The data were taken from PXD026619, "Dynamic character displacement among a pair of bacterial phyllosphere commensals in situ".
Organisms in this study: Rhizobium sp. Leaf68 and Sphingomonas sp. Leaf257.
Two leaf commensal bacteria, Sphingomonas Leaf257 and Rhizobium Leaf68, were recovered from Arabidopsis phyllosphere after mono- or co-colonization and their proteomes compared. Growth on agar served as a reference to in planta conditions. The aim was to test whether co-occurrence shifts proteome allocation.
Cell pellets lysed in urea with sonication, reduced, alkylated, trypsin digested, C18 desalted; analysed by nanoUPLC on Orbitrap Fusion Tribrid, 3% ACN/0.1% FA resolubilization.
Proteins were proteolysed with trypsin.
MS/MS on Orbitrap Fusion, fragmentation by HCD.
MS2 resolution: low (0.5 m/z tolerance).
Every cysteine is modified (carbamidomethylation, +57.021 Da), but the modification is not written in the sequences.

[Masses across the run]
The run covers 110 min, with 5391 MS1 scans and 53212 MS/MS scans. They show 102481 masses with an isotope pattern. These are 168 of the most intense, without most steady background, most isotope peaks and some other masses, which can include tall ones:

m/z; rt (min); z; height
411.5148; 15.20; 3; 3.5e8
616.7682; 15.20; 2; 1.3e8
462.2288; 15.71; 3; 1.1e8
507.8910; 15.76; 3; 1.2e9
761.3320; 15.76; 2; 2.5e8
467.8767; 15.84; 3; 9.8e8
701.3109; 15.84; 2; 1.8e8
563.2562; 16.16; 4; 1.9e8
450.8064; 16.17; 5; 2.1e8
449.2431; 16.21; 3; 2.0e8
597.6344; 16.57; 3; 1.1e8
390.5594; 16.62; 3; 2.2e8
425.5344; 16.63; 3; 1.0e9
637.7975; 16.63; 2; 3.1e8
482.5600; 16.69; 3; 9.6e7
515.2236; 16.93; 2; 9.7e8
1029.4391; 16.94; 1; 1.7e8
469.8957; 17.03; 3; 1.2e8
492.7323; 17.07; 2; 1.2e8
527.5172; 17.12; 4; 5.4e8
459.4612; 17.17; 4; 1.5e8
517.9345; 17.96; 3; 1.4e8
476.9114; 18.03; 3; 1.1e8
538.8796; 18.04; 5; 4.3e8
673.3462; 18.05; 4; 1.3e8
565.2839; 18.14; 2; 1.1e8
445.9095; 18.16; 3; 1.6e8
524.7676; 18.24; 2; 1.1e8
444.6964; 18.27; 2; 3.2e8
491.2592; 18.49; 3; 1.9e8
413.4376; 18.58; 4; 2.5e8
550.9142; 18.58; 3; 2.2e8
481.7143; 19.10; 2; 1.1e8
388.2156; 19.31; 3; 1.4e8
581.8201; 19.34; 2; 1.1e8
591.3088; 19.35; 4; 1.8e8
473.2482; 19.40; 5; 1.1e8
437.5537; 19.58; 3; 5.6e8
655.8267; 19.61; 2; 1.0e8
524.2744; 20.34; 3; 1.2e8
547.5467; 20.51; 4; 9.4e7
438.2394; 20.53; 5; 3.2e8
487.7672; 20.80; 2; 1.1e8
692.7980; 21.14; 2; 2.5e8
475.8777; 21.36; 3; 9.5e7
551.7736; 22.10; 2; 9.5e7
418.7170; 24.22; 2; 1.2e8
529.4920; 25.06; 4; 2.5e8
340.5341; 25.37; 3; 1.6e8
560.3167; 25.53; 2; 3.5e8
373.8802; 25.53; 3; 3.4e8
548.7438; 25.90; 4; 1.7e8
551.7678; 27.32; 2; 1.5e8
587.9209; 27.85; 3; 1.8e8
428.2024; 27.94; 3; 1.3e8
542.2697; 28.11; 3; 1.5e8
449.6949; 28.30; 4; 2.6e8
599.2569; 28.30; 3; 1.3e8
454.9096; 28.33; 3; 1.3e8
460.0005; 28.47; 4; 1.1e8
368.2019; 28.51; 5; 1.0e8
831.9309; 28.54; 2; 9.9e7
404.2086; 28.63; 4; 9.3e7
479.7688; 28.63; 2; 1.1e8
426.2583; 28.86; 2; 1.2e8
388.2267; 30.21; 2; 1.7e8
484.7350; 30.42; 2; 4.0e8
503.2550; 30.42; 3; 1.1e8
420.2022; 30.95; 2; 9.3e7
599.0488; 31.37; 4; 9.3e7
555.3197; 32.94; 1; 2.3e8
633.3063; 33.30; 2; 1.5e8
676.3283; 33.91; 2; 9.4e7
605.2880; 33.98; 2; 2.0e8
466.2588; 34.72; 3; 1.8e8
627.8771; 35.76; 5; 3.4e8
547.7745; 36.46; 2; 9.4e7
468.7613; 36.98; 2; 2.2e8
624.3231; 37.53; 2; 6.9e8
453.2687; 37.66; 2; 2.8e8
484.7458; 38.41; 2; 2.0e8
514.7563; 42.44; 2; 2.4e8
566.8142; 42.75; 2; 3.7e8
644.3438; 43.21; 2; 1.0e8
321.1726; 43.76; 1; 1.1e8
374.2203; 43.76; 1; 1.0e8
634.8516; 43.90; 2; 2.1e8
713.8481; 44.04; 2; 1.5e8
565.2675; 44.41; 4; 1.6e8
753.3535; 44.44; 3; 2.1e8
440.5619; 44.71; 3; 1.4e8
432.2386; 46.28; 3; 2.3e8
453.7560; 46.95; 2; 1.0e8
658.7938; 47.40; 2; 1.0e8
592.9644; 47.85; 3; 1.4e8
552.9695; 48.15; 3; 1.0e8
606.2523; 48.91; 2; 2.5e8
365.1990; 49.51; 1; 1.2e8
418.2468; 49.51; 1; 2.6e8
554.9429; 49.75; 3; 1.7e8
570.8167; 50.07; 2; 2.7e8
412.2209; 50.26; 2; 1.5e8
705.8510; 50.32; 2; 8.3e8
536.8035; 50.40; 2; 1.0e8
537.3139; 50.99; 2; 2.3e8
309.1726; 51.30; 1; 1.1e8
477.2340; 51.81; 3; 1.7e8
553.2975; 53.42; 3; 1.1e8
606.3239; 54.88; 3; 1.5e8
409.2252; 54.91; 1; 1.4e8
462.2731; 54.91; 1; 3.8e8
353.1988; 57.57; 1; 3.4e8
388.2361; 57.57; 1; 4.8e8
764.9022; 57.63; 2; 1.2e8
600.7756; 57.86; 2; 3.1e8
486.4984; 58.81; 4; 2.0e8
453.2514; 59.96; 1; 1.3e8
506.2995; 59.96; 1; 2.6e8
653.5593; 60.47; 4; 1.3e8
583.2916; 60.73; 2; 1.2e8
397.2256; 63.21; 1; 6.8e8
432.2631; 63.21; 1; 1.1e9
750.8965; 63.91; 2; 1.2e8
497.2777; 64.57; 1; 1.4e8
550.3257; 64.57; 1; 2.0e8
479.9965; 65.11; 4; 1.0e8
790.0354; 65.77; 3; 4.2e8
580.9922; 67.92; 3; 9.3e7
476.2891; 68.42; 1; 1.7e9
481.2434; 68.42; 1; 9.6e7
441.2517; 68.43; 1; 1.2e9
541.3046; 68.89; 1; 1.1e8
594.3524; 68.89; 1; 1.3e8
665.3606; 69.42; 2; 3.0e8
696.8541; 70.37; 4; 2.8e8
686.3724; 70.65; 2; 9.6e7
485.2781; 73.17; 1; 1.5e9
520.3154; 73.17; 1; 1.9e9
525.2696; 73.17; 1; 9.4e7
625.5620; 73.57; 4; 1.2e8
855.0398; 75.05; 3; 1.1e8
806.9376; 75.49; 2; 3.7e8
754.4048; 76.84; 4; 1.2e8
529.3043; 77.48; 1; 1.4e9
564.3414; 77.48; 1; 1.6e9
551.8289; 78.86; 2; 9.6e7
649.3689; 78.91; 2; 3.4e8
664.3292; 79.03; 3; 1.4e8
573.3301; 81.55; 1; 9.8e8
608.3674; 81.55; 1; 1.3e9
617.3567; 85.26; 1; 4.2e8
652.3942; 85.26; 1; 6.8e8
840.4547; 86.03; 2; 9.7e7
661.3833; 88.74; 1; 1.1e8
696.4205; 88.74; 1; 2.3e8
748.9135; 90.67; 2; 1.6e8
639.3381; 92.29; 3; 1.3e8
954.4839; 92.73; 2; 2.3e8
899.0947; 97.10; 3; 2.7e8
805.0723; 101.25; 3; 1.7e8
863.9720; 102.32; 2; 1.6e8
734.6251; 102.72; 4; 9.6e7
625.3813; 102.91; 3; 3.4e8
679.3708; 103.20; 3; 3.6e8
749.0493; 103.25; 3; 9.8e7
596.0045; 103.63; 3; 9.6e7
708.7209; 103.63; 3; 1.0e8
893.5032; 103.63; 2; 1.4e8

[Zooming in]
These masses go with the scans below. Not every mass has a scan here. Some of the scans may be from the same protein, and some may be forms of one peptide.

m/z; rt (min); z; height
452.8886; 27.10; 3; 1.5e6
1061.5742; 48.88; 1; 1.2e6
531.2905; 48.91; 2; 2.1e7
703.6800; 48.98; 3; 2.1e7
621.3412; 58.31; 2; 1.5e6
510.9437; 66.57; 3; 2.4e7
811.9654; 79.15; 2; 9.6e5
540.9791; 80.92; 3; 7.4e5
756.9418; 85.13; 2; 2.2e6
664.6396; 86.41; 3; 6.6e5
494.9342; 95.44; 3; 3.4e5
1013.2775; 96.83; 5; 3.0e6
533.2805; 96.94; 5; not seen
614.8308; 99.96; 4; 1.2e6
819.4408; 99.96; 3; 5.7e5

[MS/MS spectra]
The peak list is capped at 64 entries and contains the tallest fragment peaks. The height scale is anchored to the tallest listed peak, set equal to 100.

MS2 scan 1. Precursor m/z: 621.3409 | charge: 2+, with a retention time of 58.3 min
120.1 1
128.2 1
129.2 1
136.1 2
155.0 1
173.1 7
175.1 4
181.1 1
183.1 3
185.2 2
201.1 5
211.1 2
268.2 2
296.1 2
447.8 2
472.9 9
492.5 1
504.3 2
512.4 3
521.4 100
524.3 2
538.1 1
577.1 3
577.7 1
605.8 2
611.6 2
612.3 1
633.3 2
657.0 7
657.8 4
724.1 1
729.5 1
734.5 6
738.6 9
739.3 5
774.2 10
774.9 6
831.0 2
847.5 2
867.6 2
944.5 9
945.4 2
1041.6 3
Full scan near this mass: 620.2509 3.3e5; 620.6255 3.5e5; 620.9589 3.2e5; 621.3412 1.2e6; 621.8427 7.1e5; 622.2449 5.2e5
Annotation:
mz,ion
175.1,y1
504.3,y4
734.5,y6
847.5,y7
944.5,y8
472.9,y8++
1041.6,y9
521.4,y9++
201.1,b2
738.6,b7
512.4,y9-H2O++
183.1,b2-H2O
173.1,a2
945.4,y8 isotope
Candidate sequences:
- VTPPITELTDR, probability 99%

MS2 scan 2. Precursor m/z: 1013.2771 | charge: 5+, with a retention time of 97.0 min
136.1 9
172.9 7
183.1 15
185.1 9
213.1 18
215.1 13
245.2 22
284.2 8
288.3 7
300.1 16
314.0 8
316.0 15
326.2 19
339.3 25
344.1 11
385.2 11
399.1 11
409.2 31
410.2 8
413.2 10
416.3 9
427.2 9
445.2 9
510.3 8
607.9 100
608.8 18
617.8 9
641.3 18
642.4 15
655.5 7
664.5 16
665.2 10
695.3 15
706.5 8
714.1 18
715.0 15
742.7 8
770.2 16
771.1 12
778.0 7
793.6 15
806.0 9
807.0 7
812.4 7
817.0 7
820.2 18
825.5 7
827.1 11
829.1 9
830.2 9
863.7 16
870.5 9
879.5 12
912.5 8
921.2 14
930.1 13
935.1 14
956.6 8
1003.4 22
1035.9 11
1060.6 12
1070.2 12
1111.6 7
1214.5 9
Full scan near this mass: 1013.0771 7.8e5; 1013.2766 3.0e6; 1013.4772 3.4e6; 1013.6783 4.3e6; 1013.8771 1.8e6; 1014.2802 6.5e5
Annotation: nothing assigned
Candidate sequences: none found

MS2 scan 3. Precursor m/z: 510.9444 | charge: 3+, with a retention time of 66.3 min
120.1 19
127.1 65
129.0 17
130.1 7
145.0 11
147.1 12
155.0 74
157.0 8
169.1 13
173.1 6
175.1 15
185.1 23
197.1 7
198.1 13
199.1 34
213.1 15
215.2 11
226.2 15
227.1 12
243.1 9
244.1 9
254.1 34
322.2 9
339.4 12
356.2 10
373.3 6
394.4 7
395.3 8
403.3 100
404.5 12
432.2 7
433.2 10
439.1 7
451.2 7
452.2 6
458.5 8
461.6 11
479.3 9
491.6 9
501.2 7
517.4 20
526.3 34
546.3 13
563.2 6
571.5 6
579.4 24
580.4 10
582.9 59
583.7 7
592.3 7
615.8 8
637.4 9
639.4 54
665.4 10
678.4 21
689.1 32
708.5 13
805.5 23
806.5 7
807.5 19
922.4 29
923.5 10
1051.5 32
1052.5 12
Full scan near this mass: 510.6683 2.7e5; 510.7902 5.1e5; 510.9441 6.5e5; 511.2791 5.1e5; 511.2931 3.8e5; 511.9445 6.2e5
Annotation: nothing assigned
Candidate sequences: unassigned

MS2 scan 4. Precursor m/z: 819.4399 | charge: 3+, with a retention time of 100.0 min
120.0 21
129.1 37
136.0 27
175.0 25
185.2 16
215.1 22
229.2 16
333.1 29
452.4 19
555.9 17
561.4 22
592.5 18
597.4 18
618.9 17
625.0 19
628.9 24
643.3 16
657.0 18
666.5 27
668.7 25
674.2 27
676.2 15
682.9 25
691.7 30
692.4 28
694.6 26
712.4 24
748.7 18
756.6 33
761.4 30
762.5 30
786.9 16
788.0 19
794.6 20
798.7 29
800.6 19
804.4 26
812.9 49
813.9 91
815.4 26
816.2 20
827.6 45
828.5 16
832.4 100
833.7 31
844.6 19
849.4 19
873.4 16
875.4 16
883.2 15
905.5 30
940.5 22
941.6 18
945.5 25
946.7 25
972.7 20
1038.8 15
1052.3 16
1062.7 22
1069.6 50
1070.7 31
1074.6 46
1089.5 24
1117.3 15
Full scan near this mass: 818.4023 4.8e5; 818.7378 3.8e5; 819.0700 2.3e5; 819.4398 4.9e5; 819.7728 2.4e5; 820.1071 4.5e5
Annotation:
mz,ion
175.0,y1
333.1,y3
674.2,y6
761.4,y7
832.4,y8
945.5,y9
1074.6,y10
694.6,y13++
129.1,b2++
597.4,b5
712.4,b6
827.6,b7
940.5,b8
1069.6,b9
691.7,b12++
756.6,b13++
812.9,b14++
1062.7,b19++
229.2,y2-NH3
657.0,y12-H2O++
618.9,b11-H2O++
682.9,b12-H2O++
815.4,y15++ or y8-NH3
828.5,b7 isotope
1070.7,b9 isotope
Candidate sequences:
- VRDLLDDLEGKQEIASLLDSAR, probability 99%

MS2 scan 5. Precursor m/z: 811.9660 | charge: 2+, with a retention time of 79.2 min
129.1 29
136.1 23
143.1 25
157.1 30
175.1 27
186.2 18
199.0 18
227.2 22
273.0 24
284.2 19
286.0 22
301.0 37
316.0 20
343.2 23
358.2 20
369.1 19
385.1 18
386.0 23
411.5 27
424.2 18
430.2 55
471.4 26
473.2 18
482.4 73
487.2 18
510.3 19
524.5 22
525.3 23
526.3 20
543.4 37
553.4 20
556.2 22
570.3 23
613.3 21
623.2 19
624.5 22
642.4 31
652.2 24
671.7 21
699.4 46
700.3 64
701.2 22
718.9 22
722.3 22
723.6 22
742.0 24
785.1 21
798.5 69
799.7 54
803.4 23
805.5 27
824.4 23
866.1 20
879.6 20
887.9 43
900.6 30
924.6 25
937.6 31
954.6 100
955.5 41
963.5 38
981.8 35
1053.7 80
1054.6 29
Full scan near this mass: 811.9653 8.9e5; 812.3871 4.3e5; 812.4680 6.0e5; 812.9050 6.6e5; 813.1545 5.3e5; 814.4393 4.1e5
Annotation:
mz,ion
175.1,y1
430.2,y4
543.4,y5
642.4,y6
699.4,y7
798.5,y8
954.6,y10
1053.7,y11
286.0,b3
343.2,b4
570.3,b6
924.6,b10
157.1,y1-H2O
525.3,y5-H2O
553.4,b6-NH3
652.2,b7-NH3
963.5,b11-H2O
143.1,a2
955.5,y10 isotope
1054.6,y11 isotope
Candidate sequences:
- GLDGQVVGVVGVIGPTR, probability 99%

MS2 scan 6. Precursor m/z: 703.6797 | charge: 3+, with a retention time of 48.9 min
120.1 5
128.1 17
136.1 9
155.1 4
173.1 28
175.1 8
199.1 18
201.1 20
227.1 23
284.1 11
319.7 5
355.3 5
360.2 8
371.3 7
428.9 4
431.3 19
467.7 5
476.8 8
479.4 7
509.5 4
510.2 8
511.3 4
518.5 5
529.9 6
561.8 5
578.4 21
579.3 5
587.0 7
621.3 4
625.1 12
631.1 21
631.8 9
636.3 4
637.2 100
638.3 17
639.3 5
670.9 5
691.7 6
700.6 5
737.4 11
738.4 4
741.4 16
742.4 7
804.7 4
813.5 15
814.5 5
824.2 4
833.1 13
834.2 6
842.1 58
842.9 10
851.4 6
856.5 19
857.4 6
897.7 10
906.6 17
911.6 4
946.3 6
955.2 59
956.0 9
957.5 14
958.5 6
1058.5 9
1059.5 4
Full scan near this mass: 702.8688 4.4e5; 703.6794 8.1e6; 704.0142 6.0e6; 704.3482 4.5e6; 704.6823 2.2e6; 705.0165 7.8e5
Annotation: nothing assigned
Candidate sequences: no confident match

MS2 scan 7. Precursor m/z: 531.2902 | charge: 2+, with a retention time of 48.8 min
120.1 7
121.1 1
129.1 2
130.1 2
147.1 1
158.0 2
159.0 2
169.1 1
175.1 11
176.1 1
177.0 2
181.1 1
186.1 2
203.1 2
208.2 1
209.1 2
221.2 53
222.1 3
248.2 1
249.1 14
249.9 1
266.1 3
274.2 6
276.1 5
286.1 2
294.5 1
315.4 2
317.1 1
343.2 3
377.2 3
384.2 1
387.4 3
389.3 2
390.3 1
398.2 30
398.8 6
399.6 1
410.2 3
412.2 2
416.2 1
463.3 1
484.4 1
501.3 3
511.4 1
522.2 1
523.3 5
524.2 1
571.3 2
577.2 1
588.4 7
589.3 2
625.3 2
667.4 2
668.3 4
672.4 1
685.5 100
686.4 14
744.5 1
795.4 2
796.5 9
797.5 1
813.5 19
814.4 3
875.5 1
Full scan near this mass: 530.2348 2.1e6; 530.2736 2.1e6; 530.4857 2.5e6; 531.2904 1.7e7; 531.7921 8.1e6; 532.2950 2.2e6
Annotation:
mz,ion
175.1,y1
274.2,y2
387.4,y3
501.3,y4
588.4,y5
685.5,y6
343.2,y6++
813.5,y7
249.1,b2
377.2,b3
158.0,y1-NH3
571.3,y5-NH3
667.4,y6-H2O
668.3,y6-NH3
795.4,y7-H2O
796.5,y7-NH3
398.2,y7-H2O++
221.2,a2
120.1,imm. F
589.3,y5 isotope
686.4,y6 isotope
797.5,y7-NH3 isotope
814.4,y7 isotope
Candidate sequences:
- TFQPSNLVR, probability 99%

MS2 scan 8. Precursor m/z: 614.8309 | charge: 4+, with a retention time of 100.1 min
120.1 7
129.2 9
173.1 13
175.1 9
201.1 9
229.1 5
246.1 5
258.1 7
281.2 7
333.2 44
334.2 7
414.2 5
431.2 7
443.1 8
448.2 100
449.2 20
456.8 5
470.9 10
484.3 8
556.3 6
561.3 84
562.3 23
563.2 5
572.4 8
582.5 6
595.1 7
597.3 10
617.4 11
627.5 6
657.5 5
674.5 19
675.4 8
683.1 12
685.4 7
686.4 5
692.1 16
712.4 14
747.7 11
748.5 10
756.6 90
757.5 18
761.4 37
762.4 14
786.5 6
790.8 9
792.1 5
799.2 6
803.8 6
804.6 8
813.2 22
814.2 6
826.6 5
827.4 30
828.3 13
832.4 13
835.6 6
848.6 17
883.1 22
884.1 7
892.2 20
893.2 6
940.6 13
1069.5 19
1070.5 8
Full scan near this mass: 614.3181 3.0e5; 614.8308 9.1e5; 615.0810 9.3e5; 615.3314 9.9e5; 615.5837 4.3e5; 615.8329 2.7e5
Same neutral mass as scan 4, in a different charge state and at about the same time. Shared peaks include scan 4's b12++, b13++, b14++, y1, y3, y6, y7 and y8.
Annotation:
mz,ion
175.1,y1
246.1,y2
333.2,y3
448.2,y4
561.3,y5
281.2,y5++
674.5,y6
761.4,y7
832.4,y8
484.3,b4
597.3,b5
712.4,b6
827.4,b7
414.2,b7++
940.6,b8
470.9,b8++
1069.5,b9
692.1,b12++
756.6,b13++
813.2,b14++
848.6,b15++
892.2,b16++
229.1,y2-NH3
431.2,y4-NH3
685.4,y13-H2O++
683.1,b12-H2O++
883.1,b16-H2O++
449.2,y4 isotope
562.3,y5 isotope
675.4,y6 isotope
762.4,y7 isotope
828.3,b7 isotope
1070.5,b9 isotope
Candidate sequences:
- VRDLLDDLEGKQEIASLLDSAR, probability 99%

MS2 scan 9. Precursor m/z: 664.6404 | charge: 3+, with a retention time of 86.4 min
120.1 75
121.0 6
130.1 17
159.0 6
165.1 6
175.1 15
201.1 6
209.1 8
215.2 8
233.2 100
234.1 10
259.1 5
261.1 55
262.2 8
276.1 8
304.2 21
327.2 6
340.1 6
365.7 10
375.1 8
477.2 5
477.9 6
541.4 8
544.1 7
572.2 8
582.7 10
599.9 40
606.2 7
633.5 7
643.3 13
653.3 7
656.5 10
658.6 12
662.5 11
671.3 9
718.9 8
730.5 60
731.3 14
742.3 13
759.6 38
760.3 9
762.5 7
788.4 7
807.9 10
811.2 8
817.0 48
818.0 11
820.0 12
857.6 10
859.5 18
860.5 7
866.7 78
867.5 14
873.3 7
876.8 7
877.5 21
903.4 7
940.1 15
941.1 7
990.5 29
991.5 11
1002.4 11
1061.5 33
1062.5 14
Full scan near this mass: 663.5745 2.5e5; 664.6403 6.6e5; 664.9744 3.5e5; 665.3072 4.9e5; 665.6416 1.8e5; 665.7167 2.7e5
Annotation:
mz,ion
175.1,y1
304.2,y2
633.5,y5
730.5,y6
365.7,y6++
859.5,y7
990.5,y8
1061.5,y9
599.9,y10++
759.6,y13++
817.0,y14++
866.7,y15++
940.1,y16++
261.1,b2
1002.4,b9
656.5,y11-H2O++
807.9,y14-H2O++
857.6,y15-H2O++
671.3,b12-H2O++
233.2,a2
120.1,imm. F
731.3,y6 isotope
860.5,y7 isotope
991.5,y8 isotope
1062.5,y9 isotope
Candidate sequences:
- LFVDGMMHAMEPSIEER, probability 99%

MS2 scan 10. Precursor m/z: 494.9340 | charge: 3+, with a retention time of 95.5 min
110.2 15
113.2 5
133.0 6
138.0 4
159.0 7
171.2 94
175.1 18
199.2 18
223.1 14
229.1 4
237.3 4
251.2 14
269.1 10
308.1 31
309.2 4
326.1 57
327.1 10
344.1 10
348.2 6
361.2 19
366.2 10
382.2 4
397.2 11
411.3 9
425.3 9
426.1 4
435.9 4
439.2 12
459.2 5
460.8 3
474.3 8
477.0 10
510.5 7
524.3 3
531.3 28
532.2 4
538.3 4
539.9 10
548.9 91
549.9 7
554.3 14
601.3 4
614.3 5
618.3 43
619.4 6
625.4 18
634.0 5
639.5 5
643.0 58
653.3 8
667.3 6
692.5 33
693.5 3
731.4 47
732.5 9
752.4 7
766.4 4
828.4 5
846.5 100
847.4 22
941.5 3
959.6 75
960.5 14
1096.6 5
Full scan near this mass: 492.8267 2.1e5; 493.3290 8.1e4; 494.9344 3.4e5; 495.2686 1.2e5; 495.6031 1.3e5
Annotation:
mz,ion
175.1,y1
361.2,y2
474.3,y3
531.3,y4
618.3,y5
731.4,y6
846.5,y7
959.6,y8
1096.6,y9
548.9,y9++
614.3,y10++
643.0,y11++
692.5,y12++
199.2,b2
524.3,b5
752.4,b7
477.0,b9++
344.1,y2-NH3
601.3,y5-NH3
828.4,y7-H2O
941.5,y8-H2O
539.9,y9-H2O++
634.0,y11-H2O++
171.2,a2
366.2,y6++ or y9+++
110.2,imm. H
159.0,imm. W
532.2,y4 isotope
732.5,y6 isotope
847.4,y7 isotope
960.5,y8 isotope
Candidate sequences:
- VVGMHLDLSGLWR, probability 99%

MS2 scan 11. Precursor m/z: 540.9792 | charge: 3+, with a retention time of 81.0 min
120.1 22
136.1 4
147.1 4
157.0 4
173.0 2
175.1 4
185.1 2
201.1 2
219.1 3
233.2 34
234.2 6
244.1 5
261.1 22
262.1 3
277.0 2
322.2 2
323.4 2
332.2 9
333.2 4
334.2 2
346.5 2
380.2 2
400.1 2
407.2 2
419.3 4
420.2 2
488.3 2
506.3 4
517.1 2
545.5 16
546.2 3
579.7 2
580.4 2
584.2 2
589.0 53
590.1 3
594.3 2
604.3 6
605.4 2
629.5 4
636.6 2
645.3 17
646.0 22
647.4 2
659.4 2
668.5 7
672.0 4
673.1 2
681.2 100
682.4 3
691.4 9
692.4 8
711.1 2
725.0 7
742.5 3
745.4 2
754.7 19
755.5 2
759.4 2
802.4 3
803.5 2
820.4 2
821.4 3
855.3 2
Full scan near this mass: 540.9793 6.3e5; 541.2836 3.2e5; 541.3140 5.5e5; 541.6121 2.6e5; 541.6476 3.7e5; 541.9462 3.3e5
Annotation:
mz,ion
175.1,y1
419.3,y3
759.4,y6
380.2,y6++
545.5,y10++
589.0,y11++
645.3,y12++
681.2,y13++
754.7,y14++
261.1,b2
332.2,b3
233.2,a2
120.1,imm. F
Candidate sequences:
- LFALSGSSVIARPFR, probability 99%

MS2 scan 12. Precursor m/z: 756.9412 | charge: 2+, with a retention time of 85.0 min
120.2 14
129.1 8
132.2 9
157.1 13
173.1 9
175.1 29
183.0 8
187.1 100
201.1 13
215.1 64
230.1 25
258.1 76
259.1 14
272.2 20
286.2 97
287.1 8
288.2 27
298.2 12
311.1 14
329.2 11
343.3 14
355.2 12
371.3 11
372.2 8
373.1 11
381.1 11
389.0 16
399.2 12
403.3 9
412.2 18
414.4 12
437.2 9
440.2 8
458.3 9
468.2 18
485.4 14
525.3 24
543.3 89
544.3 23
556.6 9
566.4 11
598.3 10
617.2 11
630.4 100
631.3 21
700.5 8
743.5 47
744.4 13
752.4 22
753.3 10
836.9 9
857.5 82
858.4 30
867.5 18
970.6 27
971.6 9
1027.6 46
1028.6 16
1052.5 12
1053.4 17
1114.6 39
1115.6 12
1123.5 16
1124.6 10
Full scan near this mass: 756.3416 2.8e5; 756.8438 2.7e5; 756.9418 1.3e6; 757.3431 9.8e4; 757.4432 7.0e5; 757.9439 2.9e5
Annotation:
mz,ion
175.1,y1
288.2,y2
630.4,y6
743.5,y7
857.5,y8
1027.6,y10
1114.6,y11
215.1,b2
286.2,b3
399.2,b4
157.1,y1-H2O
468.2,b5-H2O
752.4,b8-H2O
187.1,a2
258.1,a3
371.3,a4
458.3,a5
525.3,b6-H2O or y5-H2O
543.3,y5 or b6
970.6,y9 or b10
631.3,y6 isotope
744.4,y7 isotope
753.3,b8-H2O isotope
858.4,y8 isotope
1028.6,y10 isotope
1115.6,y11 isotope
Candidate sequences:
- TIALSGINLSPASIR, probability 99%

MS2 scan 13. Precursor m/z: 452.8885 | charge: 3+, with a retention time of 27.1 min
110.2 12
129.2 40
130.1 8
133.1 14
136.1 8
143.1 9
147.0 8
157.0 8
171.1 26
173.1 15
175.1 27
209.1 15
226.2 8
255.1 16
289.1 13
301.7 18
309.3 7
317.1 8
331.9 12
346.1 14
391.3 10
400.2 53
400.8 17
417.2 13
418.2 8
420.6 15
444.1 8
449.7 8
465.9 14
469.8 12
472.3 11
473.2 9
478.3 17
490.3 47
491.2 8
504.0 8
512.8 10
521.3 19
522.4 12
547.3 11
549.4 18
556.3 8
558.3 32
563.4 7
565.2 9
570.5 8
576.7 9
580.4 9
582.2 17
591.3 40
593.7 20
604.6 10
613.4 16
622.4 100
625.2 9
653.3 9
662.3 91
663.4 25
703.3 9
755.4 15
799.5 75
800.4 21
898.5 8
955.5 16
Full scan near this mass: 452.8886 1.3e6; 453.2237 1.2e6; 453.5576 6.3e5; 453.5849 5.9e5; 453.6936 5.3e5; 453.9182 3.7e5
Annotation:
mz,ion
175.1,y1
490.3,y4
591.3,y5
662.3,y6
331.9,y6++
799.5,y7
400.2,y7++
898.5,y8
449.7,y8++
955.5,y9
478.3,y9++
593.7,y11++
622.4,y12++
171.1,b2
472.3,y4-H2O
143.1,a2
558.3,b6 or y10++
110.2,imm. H
491.2,y4 isotope
663.4,y6 isotope
800.4,y7 isotope
Candidate sequences:
- IGACGVHATPMSR, probability 99%

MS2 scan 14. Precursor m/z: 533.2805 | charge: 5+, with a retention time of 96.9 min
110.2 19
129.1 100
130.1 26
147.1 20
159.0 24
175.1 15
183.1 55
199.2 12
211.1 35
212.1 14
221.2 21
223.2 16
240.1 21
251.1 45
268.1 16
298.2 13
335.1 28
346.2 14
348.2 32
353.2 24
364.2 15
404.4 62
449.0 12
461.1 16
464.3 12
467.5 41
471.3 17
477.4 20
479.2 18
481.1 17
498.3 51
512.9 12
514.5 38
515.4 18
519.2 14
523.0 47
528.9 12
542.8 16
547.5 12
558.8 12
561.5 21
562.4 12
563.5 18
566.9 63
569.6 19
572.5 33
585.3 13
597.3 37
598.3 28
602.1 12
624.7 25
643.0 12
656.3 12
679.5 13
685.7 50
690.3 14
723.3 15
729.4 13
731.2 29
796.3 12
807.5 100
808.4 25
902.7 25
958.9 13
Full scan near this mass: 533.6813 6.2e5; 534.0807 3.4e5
Annotation:
mz,ion
147.1,y1
335.1,y3
498.3,y4
597.3,y5
807.5,y7
404.4,y7++
561.5,y9++
731.2,y12++
902.7,y15++
958.9,y16++
685.7,y17+++
723.3,y18+++
129.1,y1-H2O
268.1,b3-H2O
602.1,b11++ or y15+++
110.2,imm. H
159.0,imm. W
808.4,y7 isotope
Candidate sequences:
- EGVIPLHLLDDHSDWKPIVYGMK, probability 98%

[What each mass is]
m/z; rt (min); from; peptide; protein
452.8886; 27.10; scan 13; IGACGVHATPMSR; Endonuclease/exonuclease/phosphatase family protein (A0ABU5LKY1)
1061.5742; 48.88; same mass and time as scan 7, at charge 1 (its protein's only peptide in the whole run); TFQPSNLVR; rpmH (rests on one peptide)
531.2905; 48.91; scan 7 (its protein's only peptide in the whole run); TFQPSNLVR; rpmH (rests on one peptide)
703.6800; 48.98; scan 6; unassigned; -
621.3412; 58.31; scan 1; VTPPITELTDR; hrcA
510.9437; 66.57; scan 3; unassigned; -
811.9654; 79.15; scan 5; GLDGQVVGVVGVIGPTR; hrcA
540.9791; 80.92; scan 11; LFALSGSSVIARPFR; hrcA
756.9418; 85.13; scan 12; TIALSGINLSPASIR; hrcA
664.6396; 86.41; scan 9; LFVDGMMHAMEPSIEER; hrcA
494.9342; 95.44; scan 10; VVGMHLDLSGLWR; Endonuclease/exonuclease/phosphatase family protein (A0ABU5LKY1)
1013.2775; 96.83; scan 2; unassigned; -
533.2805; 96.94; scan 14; EGVIPLHLLDDHSDWKPIVYGMK; Endonuclease/exonuclease/phosphatase family protein (A0ABU5LKY1)
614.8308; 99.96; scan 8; VRDLLDDLEGKQEIASLLDSAR; hrcA
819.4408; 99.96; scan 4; VRDLLDDLEGKQEIASLLDSAR; hrcA

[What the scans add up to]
- Scans 1, 4, 5, 8, 9, 11 and 12: 6 peptides of Heat-inducible transcription repressor HrcA (hrcA, A0ABU5LUJ1, Sphingomonas sanguinis). These scans cover residues 2-12, 35-49, 79-95, 257-278 and 293-324 of its 346 residues.
- Scans 10, 13 and 14: 3 peptides of Endonuclease/exonuclease/phosphatase family protein (N4G62_00945, A0ABU5LKY1, Sphingomonas sanguinis). These scans cover residues 49-71, 120-132 and 204-216 of its 231 residues.